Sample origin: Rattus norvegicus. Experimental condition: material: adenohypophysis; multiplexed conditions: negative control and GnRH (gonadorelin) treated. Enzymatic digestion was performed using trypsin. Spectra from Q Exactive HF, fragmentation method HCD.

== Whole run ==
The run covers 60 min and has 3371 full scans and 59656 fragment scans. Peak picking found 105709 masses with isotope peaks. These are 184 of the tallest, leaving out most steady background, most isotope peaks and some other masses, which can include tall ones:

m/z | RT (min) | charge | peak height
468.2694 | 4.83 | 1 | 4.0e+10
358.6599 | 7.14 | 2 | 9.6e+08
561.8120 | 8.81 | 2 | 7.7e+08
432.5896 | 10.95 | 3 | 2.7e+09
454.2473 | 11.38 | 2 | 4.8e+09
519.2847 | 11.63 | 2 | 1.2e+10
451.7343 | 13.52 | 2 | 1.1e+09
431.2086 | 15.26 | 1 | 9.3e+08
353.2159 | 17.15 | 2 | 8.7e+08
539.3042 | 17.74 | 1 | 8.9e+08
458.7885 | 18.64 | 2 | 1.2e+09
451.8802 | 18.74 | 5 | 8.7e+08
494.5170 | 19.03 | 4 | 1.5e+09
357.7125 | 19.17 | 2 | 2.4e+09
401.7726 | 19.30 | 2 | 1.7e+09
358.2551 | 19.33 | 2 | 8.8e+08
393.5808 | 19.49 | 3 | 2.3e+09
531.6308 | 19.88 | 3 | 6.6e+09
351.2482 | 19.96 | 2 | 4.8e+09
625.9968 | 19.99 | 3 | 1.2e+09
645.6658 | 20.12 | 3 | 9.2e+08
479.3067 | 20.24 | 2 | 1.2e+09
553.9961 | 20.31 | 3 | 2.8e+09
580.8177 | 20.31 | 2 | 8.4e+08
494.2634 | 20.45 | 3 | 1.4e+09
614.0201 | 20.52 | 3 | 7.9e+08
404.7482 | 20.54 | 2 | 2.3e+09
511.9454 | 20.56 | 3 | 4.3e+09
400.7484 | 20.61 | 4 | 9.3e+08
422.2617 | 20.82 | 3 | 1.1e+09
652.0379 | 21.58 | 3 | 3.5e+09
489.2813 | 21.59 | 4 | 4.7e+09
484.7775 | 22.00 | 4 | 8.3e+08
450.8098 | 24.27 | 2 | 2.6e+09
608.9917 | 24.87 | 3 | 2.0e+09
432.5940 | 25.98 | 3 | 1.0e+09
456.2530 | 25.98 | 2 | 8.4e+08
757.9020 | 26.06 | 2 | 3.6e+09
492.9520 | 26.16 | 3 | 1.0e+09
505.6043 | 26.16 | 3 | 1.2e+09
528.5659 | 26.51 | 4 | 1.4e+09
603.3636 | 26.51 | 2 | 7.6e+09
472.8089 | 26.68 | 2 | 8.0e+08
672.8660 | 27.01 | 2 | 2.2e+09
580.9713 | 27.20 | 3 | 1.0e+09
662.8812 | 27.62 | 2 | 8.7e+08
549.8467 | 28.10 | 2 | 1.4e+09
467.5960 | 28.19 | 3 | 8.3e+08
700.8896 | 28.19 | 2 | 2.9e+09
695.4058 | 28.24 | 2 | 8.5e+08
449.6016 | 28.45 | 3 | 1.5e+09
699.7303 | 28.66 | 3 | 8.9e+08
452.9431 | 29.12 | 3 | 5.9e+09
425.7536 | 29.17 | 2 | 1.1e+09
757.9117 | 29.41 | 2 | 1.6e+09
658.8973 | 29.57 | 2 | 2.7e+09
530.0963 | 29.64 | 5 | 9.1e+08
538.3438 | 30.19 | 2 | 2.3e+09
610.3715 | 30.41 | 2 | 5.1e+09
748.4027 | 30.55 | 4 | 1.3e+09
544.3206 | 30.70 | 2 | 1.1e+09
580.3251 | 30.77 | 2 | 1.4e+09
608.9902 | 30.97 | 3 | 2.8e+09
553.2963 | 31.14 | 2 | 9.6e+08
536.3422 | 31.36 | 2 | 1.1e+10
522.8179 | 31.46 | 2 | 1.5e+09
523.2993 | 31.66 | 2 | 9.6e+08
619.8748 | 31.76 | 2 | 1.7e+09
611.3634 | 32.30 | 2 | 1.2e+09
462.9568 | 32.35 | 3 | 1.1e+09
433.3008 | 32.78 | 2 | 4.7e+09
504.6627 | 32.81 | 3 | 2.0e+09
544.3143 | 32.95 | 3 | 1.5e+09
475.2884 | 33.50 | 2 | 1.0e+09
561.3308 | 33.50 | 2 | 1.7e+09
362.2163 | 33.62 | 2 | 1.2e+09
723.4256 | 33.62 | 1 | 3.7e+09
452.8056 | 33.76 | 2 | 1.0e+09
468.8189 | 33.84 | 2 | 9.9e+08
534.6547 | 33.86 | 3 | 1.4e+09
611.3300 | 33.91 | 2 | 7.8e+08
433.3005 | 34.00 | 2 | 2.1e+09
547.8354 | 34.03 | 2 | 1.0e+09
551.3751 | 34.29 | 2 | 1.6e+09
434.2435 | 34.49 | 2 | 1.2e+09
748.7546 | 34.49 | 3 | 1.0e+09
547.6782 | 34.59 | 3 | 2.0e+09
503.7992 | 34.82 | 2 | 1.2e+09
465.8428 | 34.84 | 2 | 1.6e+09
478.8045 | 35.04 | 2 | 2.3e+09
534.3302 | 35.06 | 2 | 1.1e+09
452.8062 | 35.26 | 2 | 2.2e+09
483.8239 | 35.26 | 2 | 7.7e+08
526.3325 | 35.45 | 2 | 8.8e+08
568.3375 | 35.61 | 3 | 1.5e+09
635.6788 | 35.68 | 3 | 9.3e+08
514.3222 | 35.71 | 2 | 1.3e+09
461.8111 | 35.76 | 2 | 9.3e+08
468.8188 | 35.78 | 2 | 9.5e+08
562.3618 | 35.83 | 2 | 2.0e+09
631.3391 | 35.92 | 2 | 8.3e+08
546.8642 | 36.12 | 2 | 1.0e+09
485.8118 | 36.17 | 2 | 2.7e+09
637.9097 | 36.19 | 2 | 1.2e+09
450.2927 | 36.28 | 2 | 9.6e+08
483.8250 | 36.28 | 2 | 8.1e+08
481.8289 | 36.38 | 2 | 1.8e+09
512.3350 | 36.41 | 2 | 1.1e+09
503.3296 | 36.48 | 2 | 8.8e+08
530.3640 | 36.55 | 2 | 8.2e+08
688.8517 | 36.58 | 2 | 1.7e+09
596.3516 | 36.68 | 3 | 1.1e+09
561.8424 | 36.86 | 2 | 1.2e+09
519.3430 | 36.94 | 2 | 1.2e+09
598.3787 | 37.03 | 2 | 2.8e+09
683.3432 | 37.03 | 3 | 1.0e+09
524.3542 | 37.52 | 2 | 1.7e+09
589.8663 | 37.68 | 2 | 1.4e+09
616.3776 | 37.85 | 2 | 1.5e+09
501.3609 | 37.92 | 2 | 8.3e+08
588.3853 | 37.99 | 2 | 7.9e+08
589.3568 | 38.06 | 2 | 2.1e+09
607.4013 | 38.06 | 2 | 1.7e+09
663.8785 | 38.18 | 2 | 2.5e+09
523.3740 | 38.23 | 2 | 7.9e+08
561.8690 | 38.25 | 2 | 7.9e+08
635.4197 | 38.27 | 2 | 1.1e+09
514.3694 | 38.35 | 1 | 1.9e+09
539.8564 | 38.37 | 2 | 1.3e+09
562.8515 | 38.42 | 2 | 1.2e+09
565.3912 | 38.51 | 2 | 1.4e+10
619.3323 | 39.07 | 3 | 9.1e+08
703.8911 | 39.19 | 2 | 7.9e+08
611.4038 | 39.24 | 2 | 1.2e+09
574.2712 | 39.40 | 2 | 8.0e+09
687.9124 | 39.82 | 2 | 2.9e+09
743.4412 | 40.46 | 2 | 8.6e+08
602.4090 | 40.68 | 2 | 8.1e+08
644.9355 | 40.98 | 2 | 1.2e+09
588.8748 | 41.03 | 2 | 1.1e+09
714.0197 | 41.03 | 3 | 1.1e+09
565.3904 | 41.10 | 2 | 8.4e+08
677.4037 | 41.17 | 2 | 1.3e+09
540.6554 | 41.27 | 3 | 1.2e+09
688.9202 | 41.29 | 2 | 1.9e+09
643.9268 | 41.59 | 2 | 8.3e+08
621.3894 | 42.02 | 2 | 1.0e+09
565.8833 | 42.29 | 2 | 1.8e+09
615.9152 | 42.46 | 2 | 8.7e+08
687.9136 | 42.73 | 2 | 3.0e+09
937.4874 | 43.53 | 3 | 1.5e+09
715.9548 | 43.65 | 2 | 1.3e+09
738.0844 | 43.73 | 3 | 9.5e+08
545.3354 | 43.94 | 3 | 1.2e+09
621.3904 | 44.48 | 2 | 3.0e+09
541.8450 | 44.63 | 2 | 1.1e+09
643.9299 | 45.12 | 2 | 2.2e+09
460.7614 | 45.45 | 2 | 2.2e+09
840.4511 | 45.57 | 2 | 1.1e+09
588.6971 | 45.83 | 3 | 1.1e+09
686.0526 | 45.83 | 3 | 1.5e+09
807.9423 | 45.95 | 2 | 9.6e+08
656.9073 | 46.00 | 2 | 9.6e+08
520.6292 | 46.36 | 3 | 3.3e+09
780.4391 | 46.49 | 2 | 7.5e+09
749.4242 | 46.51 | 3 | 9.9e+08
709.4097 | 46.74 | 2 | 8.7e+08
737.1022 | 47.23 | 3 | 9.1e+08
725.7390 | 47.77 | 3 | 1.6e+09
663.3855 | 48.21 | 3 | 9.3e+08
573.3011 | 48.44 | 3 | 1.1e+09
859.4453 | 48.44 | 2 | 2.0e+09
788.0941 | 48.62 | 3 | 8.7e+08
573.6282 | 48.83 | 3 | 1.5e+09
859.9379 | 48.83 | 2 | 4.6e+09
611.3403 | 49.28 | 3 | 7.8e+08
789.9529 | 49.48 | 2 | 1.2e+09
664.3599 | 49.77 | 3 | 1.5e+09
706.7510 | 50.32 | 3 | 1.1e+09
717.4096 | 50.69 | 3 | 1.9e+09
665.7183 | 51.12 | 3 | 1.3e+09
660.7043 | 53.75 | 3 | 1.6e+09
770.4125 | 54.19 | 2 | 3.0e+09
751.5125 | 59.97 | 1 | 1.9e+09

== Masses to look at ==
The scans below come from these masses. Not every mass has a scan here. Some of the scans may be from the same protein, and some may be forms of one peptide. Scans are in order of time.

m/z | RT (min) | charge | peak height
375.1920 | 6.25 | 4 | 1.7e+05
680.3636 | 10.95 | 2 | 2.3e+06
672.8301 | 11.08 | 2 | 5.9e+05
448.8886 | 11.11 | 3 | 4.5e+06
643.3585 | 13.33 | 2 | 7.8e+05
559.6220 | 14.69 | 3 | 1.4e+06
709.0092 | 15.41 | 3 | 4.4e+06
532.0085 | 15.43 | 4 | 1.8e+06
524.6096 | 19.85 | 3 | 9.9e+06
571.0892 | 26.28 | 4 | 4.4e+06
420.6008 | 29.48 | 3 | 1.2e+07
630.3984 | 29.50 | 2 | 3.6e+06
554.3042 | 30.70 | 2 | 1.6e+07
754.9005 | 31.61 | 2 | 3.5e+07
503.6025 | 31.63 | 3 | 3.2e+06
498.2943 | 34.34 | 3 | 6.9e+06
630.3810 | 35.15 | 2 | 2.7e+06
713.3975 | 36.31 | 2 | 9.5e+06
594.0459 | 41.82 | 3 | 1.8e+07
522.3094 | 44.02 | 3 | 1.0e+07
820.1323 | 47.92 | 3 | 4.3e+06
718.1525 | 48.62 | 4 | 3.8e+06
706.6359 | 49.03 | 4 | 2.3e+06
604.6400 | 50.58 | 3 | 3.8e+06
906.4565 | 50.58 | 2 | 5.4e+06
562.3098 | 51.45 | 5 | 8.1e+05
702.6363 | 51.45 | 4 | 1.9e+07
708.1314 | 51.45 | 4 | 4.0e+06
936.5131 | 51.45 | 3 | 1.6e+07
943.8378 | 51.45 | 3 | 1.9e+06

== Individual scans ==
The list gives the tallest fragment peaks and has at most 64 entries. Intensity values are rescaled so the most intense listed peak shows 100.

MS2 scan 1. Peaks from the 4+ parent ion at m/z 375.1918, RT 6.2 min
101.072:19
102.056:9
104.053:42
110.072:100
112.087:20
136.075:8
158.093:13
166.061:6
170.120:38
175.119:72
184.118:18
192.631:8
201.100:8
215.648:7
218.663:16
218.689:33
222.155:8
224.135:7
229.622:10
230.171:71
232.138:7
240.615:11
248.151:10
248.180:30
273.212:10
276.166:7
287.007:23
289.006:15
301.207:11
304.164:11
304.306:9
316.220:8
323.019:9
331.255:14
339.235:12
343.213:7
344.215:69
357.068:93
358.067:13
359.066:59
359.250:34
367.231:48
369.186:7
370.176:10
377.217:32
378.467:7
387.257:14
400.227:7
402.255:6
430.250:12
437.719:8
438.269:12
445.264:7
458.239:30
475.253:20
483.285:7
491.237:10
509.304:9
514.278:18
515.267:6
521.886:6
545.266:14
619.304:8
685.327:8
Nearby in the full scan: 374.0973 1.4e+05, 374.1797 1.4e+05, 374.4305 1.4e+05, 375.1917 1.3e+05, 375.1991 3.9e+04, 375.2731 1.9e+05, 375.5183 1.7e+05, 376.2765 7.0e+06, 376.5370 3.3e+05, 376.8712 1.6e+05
Assigned peaks: y1 175.12 | y2 276.17 | y3 377.22 | y4 514.28 | y7++ 437.72 | b1 367.23 | b1++ 184.12 | b2++ 248.15 | y1-NH3 158.09 | a1 339.24 | immonium Q 101.07 | immonium E 102.06 | immonium H 110.07 | immonium R-NH3 112.09 | cleaved tag 230.17
Rank 1: (tmt)-HQESC(cam)LHTTR
Conf.: 99%
Also possible: nothing close

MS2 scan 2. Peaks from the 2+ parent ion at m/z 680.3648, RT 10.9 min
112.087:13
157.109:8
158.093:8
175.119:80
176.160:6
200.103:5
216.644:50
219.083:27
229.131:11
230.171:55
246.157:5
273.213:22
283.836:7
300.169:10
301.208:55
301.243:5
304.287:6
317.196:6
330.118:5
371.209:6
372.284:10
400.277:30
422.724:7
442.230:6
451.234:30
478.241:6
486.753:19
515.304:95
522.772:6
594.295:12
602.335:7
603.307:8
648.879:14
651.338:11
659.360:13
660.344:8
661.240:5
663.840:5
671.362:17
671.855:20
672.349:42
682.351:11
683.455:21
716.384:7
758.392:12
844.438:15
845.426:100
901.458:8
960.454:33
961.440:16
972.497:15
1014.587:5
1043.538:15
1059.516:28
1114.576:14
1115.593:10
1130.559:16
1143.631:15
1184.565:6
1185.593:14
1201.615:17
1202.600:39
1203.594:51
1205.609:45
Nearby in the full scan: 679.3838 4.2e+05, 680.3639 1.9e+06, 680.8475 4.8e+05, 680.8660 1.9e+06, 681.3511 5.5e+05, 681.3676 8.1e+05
Assigned peaks: y1 175.12 | y2 246.16 | y3 317.20 | y9 758.39 | y10 845.43 | y11 960.45 | y12 1059.52 | b1 301.21 | b2 400.28 | b3 515.30 | b4 602.34 | b5 659.36 | b6 716.38 | b7 844.44 | b8 901.46 | b9 972.50 | b10 1043.54 | b11 1114.58 | y1-H2O 157.11 | y1-NH3 158.09 | y2-NH3 229.13 | y3-NH3 300.17 | y4-NH3 371.21 | a1 273.21 | a2 372.28 | prec-H2O++ 671.36 | prec-NH3++ 671.86 | int(GAA) 200.10 | immonium R-NH3 112.09 | cleaved tag 230.17
Rank 1: (tmt)-AVDSGGQGAAAAR
Conf.: 99%
Also possible: nothing close

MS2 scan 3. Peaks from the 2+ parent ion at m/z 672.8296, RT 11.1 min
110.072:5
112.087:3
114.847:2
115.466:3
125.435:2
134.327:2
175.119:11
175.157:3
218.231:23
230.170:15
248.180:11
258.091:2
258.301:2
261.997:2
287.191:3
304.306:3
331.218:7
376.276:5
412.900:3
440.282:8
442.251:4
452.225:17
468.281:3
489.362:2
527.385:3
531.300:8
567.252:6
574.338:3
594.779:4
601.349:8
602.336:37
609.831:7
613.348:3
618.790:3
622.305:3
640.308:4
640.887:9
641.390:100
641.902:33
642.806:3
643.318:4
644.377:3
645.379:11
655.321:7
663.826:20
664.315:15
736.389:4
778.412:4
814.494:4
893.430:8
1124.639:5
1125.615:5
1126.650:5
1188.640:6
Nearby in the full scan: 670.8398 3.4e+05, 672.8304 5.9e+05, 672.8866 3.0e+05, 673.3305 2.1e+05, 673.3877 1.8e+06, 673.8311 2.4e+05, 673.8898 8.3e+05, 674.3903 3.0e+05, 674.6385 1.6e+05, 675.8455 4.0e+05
Assigned peaks: y1 175.12 | y4 452.23 | y5 567.25 | b1 287.19 | b4 622.31 | b5 778.41 | b6 893.43 | prec-H2O++ 663.83 | prec-NH3++ 664.32 | immonium R-NH3 112.09 | cleaved tag 230.17
Rank 1: (tmt)-GYGDRDGYGR
Conf.: 98%
Also possible: nothing close

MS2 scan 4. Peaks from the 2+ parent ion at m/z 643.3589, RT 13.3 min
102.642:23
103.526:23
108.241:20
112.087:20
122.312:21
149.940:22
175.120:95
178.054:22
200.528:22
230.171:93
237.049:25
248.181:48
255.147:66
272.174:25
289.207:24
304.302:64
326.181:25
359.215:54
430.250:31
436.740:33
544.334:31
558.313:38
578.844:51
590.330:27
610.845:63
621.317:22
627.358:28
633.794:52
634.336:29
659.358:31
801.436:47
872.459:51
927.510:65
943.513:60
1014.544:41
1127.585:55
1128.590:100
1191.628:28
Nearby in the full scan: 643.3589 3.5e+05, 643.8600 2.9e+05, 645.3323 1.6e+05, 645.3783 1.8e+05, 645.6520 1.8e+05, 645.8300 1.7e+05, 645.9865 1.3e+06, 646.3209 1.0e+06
Assigned peaks: y1 175.12 | y2 272.17 | y7 627.36 | y10 927.51 | b1 359.22 | b2 430.25 | b3 558.31 | b4 659.36 | b6 801.44 | b7 872.46 | b8 943.51 | b9 1014.54 | y2-NH3 255.15 | y3-NH3 326.18 | immonium R-NH3 112.09 | cleaved tag 230.17
Rank 1: (tmt)-EAQTAAAAAPR
Conf.: 99%
Also possible: nothing close

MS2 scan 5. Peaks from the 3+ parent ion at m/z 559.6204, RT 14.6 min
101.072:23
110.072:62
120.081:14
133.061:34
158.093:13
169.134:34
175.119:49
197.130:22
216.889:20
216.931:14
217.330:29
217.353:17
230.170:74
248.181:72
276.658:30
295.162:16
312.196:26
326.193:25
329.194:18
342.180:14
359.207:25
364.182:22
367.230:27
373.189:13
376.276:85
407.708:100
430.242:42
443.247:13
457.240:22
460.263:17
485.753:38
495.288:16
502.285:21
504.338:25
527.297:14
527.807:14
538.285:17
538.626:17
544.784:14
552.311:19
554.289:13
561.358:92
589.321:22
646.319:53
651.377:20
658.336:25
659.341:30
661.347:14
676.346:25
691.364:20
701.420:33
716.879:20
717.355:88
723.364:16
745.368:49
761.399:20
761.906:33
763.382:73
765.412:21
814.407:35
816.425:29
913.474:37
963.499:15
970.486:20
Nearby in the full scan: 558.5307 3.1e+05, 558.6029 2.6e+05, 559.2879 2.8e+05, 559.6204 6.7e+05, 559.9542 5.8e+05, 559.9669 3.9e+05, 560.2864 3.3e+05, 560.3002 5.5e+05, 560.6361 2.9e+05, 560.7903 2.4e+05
Assigned peaks: y1 175.12 | y3 359.21 | y4 430.24 | y6 646.32 | y7 717.36 | y8 816.43 | y9 913.47 | y9++ 457.24 | b3 502.29 | b4 589.32 | b5 676.35 | b6 763.38 | y1-NH3 158.09 | y3-NH3 342.18 | b5-H2O 658.34 | b6-H2O 745.37 | cleaved tag 230.17 | b5-H2O M+1 659.34
Rank 1: (tmt)-NSASSSPVASEAPSR at M+1
Conf.: 99%
Also possible: nothing close

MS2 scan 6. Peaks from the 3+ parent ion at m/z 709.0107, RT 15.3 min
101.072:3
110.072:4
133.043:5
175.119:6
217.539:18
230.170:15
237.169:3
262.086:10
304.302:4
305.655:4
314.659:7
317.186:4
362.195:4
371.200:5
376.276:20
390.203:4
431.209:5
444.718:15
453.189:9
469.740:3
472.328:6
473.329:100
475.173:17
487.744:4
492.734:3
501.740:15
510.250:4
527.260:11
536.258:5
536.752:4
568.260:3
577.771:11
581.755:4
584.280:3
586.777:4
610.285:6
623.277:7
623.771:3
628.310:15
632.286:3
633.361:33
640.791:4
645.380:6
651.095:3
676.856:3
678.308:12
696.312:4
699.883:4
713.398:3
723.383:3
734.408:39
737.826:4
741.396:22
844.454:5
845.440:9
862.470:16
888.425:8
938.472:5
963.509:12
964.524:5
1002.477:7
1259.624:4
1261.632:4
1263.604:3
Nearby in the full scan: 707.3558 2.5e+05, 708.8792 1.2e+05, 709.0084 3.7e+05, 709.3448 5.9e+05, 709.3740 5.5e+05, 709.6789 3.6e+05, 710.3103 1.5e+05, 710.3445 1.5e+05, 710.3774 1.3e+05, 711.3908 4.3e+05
Assigned peaks: y1 376.28 | y2 473.33 | y2++ 237.17 | y3 633.36 | y3++ 317.19 | y4 734.41 | y5 862.47 | y6 963.51 | b1 390.20 | b2 527.26 | b3 628.31 | b3++ 314.66 | b4 741.40 | b4++ 371.20 | b5 888.43 | b5++ 444.72 | b6 1002.48 | b6++ 501.74 | b7++ 581.76 | b8++ 632.29 | b9++ 696.31 | y5-H2O 844.45 | y5-NH3 845.44 | b3-H2O++ 305.66 | b4-H2O 723.38 | b4-H2O++ 362.20 | b6-CH4SO 938.47 | b6-H2O++ 492.73 | b8-H2O++ 623.28 | b8-NH3++ 623.77 | b10-H2O++ 737.83 | a4 713.40 | int(M(ox)N) 262.09 | immonium Q 101.07 | immonium H 110.07 | immonium C(cam) 133.04 | cleaved tag 230.17
Rank 1: (tmt)-C(cam)HTIM(ox)NC(cam)TQTC(cam)PK(tmt)
Conf.: 99%
Also possible: nothing close

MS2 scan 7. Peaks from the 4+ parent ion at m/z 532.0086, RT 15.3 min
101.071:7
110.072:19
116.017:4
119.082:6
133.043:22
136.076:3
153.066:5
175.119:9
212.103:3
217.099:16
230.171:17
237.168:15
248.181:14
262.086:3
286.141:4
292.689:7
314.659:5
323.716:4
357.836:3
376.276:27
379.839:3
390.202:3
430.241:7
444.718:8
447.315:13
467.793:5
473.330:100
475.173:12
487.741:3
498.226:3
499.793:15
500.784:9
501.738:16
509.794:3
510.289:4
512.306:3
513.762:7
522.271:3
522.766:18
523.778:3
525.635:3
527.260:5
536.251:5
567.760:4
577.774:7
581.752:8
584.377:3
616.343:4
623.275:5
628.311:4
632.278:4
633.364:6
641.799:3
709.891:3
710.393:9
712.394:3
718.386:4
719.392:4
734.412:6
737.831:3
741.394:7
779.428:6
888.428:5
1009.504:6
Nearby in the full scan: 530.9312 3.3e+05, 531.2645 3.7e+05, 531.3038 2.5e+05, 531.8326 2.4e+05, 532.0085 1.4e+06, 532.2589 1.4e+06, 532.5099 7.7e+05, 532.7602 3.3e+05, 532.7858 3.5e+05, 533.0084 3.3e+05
Same neutral mass as scan 6, at another charge and at about the same time. Recurring here: scan 6's b6++, b7++, b8++, y1, y2, y2++, y3 and y4.
Assigned peaks: y1 376.28 | y2 473.33 | y2++ 237.17 | y3 633.36 | y4 734.41 | b1 390.20 | b2 527.26 | b3 628.31 | b3++ 314.66 | b4 741.39 | b5 888.43 | b5++ 444.72 | b6++ 501.74 | b7++ 581.75 | b8++ 632.28 | b8-H2O++ 623.28 | b10-H2O++ 737.83 | int(M(ox)N) 262.09 | immonium Q 101.07 | immonium H 110.07 | immonium C(cam) 133.04 | cleaved tag 230.17
Rank 1: (tmt)-C(cam)HTIM(ox)NC(cam)TQTC(cam)PK(tmt)
Conf.: 99%
Also possible: nothing close

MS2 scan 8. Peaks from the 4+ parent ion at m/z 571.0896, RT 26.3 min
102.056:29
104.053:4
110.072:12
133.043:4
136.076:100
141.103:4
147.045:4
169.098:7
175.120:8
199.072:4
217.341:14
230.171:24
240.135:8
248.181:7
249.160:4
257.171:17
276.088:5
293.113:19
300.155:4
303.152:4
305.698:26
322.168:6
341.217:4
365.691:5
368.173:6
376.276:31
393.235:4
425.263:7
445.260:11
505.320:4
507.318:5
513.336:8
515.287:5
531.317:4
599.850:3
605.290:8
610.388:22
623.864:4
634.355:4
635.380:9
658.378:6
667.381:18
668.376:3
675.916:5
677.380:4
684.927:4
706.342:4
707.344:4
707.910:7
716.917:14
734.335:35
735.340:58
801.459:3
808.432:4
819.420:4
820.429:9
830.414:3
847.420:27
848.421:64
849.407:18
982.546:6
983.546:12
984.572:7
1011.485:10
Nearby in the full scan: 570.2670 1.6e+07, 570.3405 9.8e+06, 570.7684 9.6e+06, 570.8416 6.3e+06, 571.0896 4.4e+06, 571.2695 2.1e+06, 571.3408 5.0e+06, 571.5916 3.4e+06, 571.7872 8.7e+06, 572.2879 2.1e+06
Assigned peaks: y1 376.28 | y2 513.34 | y2++ 257.17 | y3 610.39 | y3++ 305.70 | y4++ 341.22 | y6++ 425.26 | b8++ 623.86 | b9++ 667.38 | b10++ 716.92 | b5-H2O++ 507.32 | b9-H2O++ 658.38 | b10-H2O++ 707.91 | int(PAA) 240.14 | immonium M 104.05 | immonium H 110.07 | cleaved tag 230.17
Rank 1: (tmt)-K(tmt)PM(ox)SLASGSVPAAPHK(tmt)
Conf.: 90%
Also possible: nothing close

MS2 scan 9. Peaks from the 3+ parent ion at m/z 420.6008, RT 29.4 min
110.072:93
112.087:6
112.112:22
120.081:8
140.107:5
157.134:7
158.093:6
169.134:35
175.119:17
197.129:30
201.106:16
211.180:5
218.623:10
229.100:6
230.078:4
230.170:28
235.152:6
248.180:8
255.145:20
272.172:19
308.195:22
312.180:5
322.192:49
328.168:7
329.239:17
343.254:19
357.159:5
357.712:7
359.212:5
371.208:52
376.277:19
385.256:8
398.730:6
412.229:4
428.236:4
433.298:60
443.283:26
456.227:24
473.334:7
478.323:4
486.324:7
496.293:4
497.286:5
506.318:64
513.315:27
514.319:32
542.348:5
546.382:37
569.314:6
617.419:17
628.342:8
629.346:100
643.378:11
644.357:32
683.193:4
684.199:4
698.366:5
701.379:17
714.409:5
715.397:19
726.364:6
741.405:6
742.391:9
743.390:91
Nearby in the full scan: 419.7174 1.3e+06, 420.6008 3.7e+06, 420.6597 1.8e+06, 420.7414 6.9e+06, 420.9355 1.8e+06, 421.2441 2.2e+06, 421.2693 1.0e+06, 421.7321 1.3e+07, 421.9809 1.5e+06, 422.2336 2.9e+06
Assigned peaks: y1 376.28 | y2 433.30 | y3 546.38 | y4 617.42 | b1 343.25 | b2 506.32 | b3 643.38 | b3++ 322.19 | b4 714.41 | b4++ 357.71 | a2 478.32 | immonium H 110.07 | cleaved tag 230.17
Rank 1: (tmt)-LYHALGK(tmt)
Conf.: 99%
Also possible: nothing close

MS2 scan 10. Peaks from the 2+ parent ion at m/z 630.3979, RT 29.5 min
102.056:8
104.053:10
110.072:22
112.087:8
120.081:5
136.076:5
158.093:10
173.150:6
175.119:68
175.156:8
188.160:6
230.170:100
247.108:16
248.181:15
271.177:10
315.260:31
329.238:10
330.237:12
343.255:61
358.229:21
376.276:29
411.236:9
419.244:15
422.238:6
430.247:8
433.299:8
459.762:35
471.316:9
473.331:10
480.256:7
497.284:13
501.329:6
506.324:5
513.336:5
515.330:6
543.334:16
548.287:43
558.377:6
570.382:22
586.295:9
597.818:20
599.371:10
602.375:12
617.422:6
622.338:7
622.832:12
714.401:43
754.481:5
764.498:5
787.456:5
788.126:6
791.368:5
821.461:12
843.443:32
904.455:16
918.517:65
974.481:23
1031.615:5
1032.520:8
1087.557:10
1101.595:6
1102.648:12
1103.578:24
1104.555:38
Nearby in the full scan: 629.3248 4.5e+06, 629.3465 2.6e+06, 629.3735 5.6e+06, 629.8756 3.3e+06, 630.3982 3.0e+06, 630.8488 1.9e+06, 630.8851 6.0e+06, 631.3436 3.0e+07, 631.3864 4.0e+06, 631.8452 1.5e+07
Same neutral mass as scan 9, in a different charge state and at about the same time. The peaks in common include that scan's b1, b2, y1, y2 and y4.
Assigned peaks: y1 376.28 | y2 433.30 | y4 617.42 | y5 754.48 | b1 343.26 | b2 506.32 | a1 315.26 | immonium H 110.07 | immonium Y 136.08 | cleaved tag 230.17
Rank 1: (tmt)-LYHALGK(tmt)
Conf.: 99%
Also possible: nothing close
Probably co-isolated: (tmt)-QLQDEMLR (2+, m/z 631.34): y1 175.12 | y3 419.24 | b2 471.32 | y4 548.29 | b3 599.37 | b4 714.40 | b5 843.44 | y7 904.46 | b6 974.48

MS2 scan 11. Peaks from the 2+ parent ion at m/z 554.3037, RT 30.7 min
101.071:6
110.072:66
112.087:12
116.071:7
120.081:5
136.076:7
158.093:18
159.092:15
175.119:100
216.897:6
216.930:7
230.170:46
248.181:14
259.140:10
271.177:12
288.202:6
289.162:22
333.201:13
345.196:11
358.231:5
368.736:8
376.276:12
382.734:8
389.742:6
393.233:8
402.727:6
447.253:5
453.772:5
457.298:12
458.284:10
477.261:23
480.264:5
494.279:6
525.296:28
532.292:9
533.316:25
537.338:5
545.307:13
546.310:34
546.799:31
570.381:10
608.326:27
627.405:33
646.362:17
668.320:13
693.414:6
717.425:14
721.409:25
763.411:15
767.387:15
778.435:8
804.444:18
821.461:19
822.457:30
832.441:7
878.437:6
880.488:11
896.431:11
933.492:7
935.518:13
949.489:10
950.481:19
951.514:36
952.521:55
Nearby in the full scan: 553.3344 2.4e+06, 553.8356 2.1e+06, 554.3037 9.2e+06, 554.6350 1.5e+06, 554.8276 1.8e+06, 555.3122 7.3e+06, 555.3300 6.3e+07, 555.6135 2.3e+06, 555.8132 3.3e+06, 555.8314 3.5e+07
Assigned peaks: y1 175.12 | y6 763.41 | b1 345.20 | b2 458.28 | b3 545.31 | b4 646.36 | b5 832.44 | b6 933.49 | y1-NH3 158.09 | y2-NH3 259.14 | a5 804.44 | immonium R-NH3 112.09 | immonium W 159.09 | cleaved tag 230.17
Rank 1: (tmt)-DLSTWTR
Conf.: 98%
Also possible: nothing close

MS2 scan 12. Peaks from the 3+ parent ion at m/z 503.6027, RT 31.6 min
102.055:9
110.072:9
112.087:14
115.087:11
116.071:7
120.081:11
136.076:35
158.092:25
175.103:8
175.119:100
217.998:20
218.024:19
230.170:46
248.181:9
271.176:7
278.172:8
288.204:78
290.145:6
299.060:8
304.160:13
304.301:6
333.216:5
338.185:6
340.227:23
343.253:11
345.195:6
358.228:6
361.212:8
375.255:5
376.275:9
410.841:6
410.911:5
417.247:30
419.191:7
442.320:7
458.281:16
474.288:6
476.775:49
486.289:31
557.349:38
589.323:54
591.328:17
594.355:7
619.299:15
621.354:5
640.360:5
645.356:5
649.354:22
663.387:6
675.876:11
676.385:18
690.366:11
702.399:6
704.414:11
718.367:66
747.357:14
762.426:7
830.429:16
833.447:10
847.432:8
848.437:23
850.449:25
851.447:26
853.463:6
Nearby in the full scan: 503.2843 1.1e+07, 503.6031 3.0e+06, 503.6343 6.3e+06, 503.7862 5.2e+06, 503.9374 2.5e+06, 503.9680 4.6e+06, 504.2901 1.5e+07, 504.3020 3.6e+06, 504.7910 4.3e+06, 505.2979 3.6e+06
Assigned peaks: y1 175.12 | y2 290.15 | y3 419.19 | y5 619.30 | y6 747.36 | b1 358.23 | b2 486.29 | b3 649.35 | b4 762.43 | y1-NH3 158.09 | a3 621.35 | immonium E 102.06 | immonium R-NH3 112.09 | immonium Y 136.08 | cleaved tag 230.17
Rank 1: (tmt)-QQYLQSIEDR
Conf.: 99%
Also possible: nothing close

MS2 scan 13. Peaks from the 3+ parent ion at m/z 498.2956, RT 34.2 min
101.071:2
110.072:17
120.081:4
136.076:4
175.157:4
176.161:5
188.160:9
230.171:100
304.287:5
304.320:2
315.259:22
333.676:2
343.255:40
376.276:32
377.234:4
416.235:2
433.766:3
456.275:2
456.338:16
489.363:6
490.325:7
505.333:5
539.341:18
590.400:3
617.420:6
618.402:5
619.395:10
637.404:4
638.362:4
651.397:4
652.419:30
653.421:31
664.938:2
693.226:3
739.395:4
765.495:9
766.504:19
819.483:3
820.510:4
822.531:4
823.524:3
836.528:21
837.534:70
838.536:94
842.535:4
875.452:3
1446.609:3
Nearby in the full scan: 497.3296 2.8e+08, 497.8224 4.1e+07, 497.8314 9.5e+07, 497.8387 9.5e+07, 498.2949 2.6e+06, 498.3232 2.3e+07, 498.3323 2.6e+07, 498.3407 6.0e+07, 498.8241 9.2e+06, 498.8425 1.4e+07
Assigned peaks: none
Rank 1: not identified

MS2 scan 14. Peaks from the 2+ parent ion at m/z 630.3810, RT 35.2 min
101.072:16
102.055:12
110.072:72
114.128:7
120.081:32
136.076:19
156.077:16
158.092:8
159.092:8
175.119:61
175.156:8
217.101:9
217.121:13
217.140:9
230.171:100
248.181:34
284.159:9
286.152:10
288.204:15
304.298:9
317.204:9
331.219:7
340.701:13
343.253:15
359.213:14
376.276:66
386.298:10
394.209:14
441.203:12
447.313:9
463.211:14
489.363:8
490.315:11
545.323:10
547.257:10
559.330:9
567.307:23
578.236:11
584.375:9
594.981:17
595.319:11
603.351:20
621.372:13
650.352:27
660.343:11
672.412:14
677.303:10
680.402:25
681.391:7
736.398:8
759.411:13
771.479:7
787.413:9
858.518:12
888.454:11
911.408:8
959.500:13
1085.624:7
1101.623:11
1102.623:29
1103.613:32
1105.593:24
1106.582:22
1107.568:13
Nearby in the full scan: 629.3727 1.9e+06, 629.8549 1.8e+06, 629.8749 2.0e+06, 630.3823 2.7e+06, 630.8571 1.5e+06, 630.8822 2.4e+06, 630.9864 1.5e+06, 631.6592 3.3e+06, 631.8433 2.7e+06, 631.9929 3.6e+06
Assigned peaks: y1 175.12 | b1 359.21 | b3 559.33 | b4 672.41 | b5 771.48 | b6 858.52 | y1-NH3 158.09 | y2-NH3 286.15 | a1 331.22 | prec-H2O++ 621.37 | immonium Q 101.07 | immonium E 102.06 | cleaved tag 230.17
Rank 1: (tmt)-ESLLVSVQR
Conf.: 90%
Also possible: nothing close

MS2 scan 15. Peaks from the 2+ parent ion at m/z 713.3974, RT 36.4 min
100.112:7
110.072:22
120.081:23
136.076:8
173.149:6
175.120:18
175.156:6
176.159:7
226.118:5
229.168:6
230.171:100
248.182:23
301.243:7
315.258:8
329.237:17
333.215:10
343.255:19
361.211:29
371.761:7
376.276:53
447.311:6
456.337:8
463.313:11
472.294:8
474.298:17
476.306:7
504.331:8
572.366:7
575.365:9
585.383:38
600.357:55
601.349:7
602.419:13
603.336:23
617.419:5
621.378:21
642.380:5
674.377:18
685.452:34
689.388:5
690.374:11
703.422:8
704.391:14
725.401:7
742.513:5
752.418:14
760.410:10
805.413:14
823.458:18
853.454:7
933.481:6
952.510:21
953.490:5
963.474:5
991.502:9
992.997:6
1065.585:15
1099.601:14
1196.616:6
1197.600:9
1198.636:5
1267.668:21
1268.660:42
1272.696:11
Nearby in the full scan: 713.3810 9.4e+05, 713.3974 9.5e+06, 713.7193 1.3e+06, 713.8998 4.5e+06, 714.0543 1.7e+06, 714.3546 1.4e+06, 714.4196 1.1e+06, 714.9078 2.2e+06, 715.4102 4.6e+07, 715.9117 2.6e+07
Assigned peaks: y1 376.28 | y2 463.31 | y4 621.38 | y5 752.42 | y6 823.46 | y7 952.51 | y8 1065.59 | b1 361.21 | b2 474.30 | b3 603.34 | b4 674.38 | b5 805.41 | b7 963.47 | a1 333.22 | prec-H2O++ 704.39 | cleaved tag 230.17
Rank 1: (tmt)-MLEAMGTSK(tmt)
Conf.: 99%
Also possible: nothing close

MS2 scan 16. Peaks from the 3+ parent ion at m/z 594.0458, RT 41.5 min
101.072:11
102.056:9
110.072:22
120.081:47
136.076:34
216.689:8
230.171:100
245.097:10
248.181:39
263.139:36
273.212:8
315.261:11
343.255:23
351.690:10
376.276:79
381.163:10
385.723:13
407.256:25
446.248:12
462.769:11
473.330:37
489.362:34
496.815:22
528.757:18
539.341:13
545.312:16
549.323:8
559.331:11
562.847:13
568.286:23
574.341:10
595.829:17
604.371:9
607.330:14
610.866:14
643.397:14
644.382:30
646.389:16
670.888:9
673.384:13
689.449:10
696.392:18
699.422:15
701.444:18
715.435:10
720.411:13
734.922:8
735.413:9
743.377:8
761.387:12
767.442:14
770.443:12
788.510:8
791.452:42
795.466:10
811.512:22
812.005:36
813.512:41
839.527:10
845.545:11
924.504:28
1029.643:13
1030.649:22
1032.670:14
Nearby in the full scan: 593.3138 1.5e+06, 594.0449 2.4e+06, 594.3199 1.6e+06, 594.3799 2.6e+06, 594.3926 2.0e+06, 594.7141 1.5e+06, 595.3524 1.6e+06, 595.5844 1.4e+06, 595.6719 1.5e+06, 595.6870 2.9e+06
Assigned peaks: y1 376.28 | y2 489.36 | y5 788.51 | b1 343.26 | b4++ 496.82 | b6++ 610.87 | b7++ 646.39 | a1 315.26 | immonium E 102.06 | immonium Y 136.08 | cleaved tag 230.17
Rank 1: (tmt)-LK(tmt)YEVEALK(tmt)
Conf.: 99%
Also possible: nothing close

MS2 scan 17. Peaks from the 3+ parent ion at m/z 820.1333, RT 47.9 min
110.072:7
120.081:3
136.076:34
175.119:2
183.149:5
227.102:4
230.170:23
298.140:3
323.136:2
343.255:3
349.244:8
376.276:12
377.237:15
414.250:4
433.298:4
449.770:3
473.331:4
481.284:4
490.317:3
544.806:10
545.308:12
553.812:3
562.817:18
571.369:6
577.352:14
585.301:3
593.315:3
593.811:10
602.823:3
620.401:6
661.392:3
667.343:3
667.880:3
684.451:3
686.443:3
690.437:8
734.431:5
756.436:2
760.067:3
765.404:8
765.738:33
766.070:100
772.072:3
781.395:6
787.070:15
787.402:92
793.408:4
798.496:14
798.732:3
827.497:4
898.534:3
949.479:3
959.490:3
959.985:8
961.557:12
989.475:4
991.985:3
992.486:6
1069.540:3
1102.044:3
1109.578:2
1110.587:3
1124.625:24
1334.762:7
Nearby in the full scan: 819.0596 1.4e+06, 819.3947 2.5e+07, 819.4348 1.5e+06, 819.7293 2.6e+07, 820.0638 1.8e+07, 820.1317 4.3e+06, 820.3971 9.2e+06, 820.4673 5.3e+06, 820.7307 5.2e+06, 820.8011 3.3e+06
Assigned peaks: y1 376.28 | y2 490.32 | y3 577.35 | y4 690.44 | y5 827.50 | y5++ 414.25 | y6 898.53 | y6++ 449.77 | y8++ 562.82 | y10++ 667.88 | b1 343.26 | b3 571.37 | b4 684.45 | b5 798.50 | b6 961.56 | b7 1124.63 | b9 1334.76 | y8-H2O++ 553.81 | int(PEA) 298.14 | immonium H 110.07 | immonium Y 136.08 | cleaved tag 230.17
Rank 1: (tmt)-IIDINYYPIPEAHLSNK(tmt)
Conf.: 99%
Also possible: nothing close

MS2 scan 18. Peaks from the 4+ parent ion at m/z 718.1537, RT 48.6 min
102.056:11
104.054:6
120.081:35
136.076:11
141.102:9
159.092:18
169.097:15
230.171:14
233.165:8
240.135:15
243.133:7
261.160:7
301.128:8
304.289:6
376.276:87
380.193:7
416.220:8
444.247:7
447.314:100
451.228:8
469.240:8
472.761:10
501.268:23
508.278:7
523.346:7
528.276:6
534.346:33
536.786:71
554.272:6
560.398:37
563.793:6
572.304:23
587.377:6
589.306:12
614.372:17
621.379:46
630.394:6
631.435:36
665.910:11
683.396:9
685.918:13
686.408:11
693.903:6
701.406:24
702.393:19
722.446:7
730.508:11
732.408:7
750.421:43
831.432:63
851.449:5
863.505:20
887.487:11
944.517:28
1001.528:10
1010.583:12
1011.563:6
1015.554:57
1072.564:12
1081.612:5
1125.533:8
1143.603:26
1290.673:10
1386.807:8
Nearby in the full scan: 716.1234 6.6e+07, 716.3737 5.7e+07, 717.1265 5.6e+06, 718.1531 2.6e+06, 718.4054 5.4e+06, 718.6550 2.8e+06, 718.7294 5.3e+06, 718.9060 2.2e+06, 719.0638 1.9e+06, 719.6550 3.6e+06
Assigned peaks: y1 376.28 | y2 447.31 | y3 560.40 | y4 631.44 | y5 730.51 | y11 1386.81 | y11++ 693.90 | b3 589.31 | b4 702.39 | b5 831.43 | b6 944.52 | b7 1015.55 | y19-NH3++ 1011.56 | int(APA) 240.14 | int(PAAGTA) 469.24 | immonium E 102.06 | cleaved tag 230.17
Rank 1: (tmt)-ETELELAPAAGTAPLSETEVALAK(tmt)
Conf.: 90%
Also possible: nothing close
Probably co-isolated: (tmt)-ALAESWNAAFLESSAK(tmt) (3+, m/z 718.40): y3 534.35 | b4 614.37 | y4 621.38 | b5 701.41 | y5 750.42 | y6 863.51 | b6 887.49 | b7 1001.53 | b8 1072.56 | y8 1081.61 | b9 1143.60 | b10 1290.67

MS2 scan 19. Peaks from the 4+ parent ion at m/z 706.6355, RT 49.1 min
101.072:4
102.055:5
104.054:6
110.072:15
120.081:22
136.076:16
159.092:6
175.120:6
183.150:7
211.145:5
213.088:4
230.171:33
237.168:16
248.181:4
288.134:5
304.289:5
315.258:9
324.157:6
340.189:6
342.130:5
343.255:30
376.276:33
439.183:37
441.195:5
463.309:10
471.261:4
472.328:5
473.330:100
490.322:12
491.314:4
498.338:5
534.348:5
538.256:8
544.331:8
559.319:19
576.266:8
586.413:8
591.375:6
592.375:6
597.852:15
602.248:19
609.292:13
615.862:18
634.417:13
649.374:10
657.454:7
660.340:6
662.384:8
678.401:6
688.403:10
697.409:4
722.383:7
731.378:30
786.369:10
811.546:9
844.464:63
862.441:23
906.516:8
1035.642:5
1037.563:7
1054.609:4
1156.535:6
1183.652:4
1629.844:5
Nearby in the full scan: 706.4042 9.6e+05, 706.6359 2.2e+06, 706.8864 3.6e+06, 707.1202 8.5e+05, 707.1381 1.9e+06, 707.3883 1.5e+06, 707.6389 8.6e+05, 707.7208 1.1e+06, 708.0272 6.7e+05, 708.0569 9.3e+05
Assigned peaks: y1 376.28 | y2 473.33 | y2++ 237.17 | y3 586.41 | y4 657.45 | y9++ 597.85 | b4 660.34 | b5 731.38 | b6 844.46 | b8 1054.61 | b9 1183.65 | b13 1629.84 | int(PPE) 324.16 | int(PIE) 340.19 | int(PED) 342.13 | int(PPED) 439.18 | int(PPEDV) 538.26 | int(PIEM(ox)D) 602.25 | int(PPEDVA) 609.29 | immonium E 102.06 | immonium M 104.05 | cleaved tag 230.17
Rank 1: (tmt)-EAETALPIEM(ox)DLAPPEDVALPK(tmt)
Conf.: 90%
Also possible: nothing close

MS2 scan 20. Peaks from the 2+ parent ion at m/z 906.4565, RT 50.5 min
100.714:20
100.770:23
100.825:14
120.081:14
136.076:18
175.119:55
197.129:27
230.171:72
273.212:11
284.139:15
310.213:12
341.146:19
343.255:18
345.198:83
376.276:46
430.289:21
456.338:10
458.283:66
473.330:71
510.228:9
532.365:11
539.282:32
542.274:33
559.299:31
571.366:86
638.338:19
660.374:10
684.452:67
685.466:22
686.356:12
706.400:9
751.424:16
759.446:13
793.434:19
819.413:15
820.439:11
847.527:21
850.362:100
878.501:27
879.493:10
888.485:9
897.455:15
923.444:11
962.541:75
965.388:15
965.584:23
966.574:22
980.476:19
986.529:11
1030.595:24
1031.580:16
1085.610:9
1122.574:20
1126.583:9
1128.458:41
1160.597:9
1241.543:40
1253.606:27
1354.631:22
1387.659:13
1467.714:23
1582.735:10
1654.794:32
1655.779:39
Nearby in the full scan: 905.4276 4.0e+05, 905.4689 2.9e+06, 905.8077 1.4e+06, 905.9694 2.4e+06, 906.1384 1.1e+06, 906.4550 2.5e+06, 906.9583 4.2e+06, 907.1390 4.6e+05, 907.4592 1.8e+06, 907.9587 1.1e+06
Assigned peaks: y1 175.12 | y4 559.30 | y6 850.36 | y7 965.39 | y8 1128.46 | y9 1241.54 | y10 1354.63 | y11 1467.71 | b1 345.20 | b2 458.28 | b3 571.37 | b4 684.45 | b6 962.54 | b7 1122.57 | b8 1253.61 | y4-NH3 542.27 | a2 430.29 | prec-H2O++ 897.46 | int(PW) 284.14 | immonium Y 136.08 | cleaved tag 230.17
Rank 1: (tmt)-DLLLYDC(cam)MPWTR
Conf.: 99%
Also possible: nothing close

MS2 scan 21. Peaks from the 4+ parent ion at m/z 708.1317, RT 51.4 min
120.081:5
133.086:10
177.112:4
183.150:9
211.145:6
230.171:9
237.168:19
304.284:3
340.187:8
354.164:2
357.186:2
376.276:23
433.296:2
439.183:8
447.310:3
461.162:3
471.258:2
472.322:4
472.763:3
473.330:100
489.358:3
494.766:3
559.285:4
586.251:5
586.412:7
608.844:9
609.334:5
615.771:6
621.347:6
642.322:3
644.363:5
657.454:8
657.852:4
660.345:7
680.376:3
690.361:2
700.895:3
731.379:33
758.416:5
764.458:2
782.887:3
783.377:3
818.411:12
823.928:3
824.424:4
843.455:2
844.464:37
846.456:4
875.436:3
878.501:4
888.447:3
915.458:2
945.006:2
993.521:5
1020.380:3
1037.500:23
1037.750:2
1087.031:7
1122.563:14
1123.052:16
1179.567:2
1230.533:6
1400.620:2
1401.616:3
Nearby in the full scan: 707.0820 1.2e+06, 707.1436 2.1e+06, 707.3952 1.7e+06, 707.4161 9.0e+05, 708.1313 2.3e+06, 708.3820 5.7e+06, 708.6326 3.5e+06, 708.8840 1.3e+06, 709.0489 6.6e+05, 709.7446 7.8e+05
Assigned peaks: none
Rank 1: unidentified

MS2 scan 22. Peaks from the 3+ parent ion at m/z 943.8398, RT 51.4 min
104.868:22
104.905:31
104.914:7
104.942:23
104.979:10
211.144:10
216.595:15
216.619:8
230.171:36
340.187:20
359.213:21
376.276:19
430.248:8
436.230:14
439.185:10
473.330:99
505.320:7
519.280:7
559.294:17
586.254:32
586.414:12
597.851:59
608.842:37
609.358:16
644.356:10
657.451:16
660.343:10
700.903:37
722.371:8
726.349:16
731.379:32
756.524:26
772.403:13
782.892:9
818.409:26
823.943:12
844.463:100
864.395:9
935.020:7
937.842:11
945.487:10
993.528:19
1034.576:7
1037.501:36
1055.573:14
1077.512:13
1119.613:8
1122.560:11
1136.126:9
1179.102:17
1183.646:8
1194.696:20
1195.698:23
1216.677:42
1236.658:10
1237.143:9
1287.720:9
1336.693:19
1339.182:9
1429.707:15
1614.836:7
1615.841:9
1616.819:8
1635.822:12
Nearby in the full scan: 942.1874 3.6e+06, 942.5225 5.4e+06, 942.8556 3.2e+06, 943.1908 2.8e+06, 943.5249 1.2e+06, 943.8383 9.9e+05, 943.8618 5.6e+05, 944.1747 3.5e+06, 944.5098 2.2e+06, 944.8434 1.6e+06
Compared with scan 19, this peptide measures about 5.98 Da heavier. Recurring here: scan 19's b4, b5, b6, b9, y1, y2, y3 and y4.
Assigned peaks: y1 376.28 | y2 473.33 | y3 586.41 | y4 657.45 | y5 756.52 | y9 1216.68 | y9++ 608.84 | y10 1287.72 | y10++ 644.36 | y11++ 700.90 | y13++ 823.94 | y16++ 993.53 | b1 359.21 | b2 430.25 | b3 559.29 | b4 660.34 | b5 731.38 | b6 844.46 | b9 1183.65 | b11 1429.71 | prec-H2O+++ 937.84 | int(LP) 211.14 | int(PIE) 340.19 | int(PIEMD) 586.25 | cleaved tag 230.17
Rank 1: (tmt)-EAETALPIEMDLAPPEDVALPK(tmt) + a sodium ion in place of a proton (+21.982 Da) (site open)
Conf.: 90%
Also possible: nothing close

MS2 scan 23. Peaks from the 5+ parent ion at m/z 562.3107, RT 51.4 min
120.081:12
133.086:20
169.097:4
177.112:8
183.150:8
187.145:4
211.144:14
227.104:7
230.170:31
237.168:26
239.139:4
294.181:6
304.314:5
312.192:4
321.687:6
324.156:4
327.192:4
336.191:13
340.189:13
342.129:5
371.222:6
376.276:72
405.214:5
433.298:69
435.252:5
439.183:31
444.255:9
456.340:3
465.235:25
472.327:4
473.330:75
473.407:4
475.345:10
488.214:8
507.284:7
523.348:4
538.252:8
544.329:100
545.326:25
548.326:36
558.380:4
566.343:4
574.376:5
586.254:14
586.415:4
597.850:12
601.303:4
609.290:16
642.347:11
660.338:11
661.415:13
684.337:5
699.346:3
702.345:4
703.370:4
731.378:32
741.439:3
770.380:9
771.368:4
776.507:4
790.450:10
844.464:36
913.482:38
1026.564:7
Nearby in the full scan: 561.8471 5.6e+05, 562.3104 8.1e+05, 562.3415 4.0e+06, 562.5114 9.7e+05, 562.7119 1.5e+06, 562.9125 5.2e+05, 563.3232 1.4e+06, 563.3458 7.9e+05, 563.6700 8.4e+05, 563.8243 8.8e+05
Against scan 19, this peptide measures about 16.00 Da lighter. Recurring here: that scan's b4, b5, b6, y1, y2, y2++, y3 and y9++.
Assigned peaks: y1 376.28 | y2 473.33 | y2++ 237.17 | y3 586.42 | y9++ 597.85 | b4 660.34 | b5 731.38 | b6 844.46 | int(PPE) 324.16 | int(PIE) 340.19 | int(PED) 342.13 | int(PPED) 439.18 | int(PPEDV) 538.25 | int(PIEMD) 586.25 | int(PPEDVA) 609.29 | cleaved tag 230.17
Rank 1: (tmt)-EAETALPIEMDLAPPEDVALPK(tmt)
Conf.: 90%
Also possible: nothing close

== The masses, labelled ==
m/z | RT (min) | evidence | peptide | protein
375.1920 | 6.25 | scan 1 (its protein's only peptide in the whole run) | (tmt)-HQESC(cam)LHTTR | Uncharacterized protein RGD1311757_predicted (A6IJ38) (rests on one peptide)
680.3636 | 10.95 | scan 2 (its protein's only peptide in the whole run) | (tmt)-AVDSGGQGAAAAR | Mindy2 (rests on one peptide)
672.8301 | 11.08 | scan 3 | (tmt)-GYGDRDGYGR | Rbmxl1 (or a close relative)
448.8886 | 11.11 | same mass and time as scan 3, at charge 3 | (tmt)-GYGDRDGYGR | Rbmxl1 (or a close relative)
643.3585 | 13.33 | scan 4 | (tmt)-EAQTAAAAAPR | Sdhb
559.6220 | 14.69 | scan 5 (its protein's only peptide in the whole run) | (tmt)-NSASSSPVASEAPSR at M+1 | Mindy2 (rests on one peptide)
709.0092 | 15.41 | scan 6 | (tmt)-C(cam)HTIM(ox)NC(cam)TQTC(cam)PK(tmt) | Sdhb
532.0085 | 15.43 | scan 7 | (tmt)-C(cam)HTIM(ox)NC(cam)TQTC(cam)PK(tmt) | Sdhb
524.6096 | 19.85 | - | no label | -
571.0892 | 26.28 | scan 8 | (tmt)-K(tmt)PM(ox)SLASGSVPAAPHK(tmt) | Map4
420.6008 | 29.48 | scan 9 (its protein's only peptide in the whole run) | (tmt)-LYHALGK(tmt) | Anapc5 (rests on one peptide)
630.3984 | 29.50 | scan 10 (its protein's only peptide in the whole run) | (tmt)-LYHALGK(tmt) | Anapc5 (rests on one peptide)
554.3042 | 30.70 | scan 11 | (tmt)-DLSTWTR | Sntb2
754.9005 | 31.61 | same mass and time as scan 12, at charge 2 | (tmt)-QQYLQSIEDR | Sdhb
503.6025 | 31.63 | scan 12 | (tmt)-QQYLQSIEDR | Sdhb
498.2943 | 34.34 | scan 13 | no label | -
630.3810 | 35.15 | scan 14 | (tmt)-ESLLVSVQR | Ndel1
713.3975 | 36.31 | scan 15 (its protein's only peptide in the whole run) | (tmt)-MLEAMGTSK(tmt) | Fam32a (rests on one peptide)
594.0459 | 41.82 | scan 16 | (tmt)-LK(tmt)YEVEALK(tmt) | Ndel1
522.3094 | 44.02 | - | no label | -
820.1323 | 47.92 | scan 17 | (tmt)-IIDINYYPIPEAHLSNK(tmt) | Rrm1
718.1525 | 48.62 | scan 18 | (tmt)-ETELELAPAAGTAPLSETEVALAK(tmt) | Map4
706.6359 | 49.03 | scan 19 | (tmt)-EAETALPIEM(ox)DLAPPEDVALPK(tmt) | Map4
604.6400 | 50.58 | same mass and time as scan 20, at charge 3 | (tmt)-DLLLYDC(cam)MPWTR | Sntb2
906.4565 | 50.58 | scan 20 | (tmt)-DLLLYDC(cam)MPWTR | Sntb2
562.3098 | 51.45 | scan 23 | (tmt)-EAETALPIEMDLAPPEDVALPK(tmt) | Map4
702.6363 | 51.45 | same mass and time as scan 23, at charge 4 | (tmt)-EAETALPIEMDLAPPEDVALPK(tmt) | Map4
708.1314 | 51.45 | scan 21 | no label | -
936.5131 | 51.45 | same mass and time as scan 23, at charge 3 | (tmt)-EAETALPIEMDLAPPEDVALPK(tmt) | Map4
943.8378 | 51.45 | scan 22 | (tmt)-EAETALPIEMDLAPPEDVALPK(tmt), carrying a sodium ion in place of a proton (+21.982 Da) at an undetermined site | Map4

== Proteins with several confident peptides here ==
- Scans 2 and 5: 2 peptides of Ubiquitin carboxyl-terminal hydrolase (Mindy2, A0ABK0M6W4). These scans cover residues 41-53 and 75-89 of its 623 residues.
- Scans 4, 6, 7 and 12: 3 peptides of Succinate dehydrogenase [ubiquinone] iron-sulfur subunit, mitochondrial (Sdhb, P21913). These scans cover residues 30-40, 170-179 and 245-257 of its 282 residues.
- Scans 8, 18, 19, 22 and 23: 3 peptides of Microtubule-associated protein 4 (Map4, Q5M7W5). These scans cover residues 354-399 and 711-726 of its 1057 residues.
- Scans 11 and 20: 2 peptides of Beta-2-syntrophin (Sntb2, D3ZMX6). These scans cover residues 381-392 and 449-455 of its 565 residues.
- Scans 14 and 16: 2 peptides of Nuclear distribution protein nudE-like 1 (Ndel1, Q78PB6). These scans cover residues 72-80 and 161-169 of its 345 residues.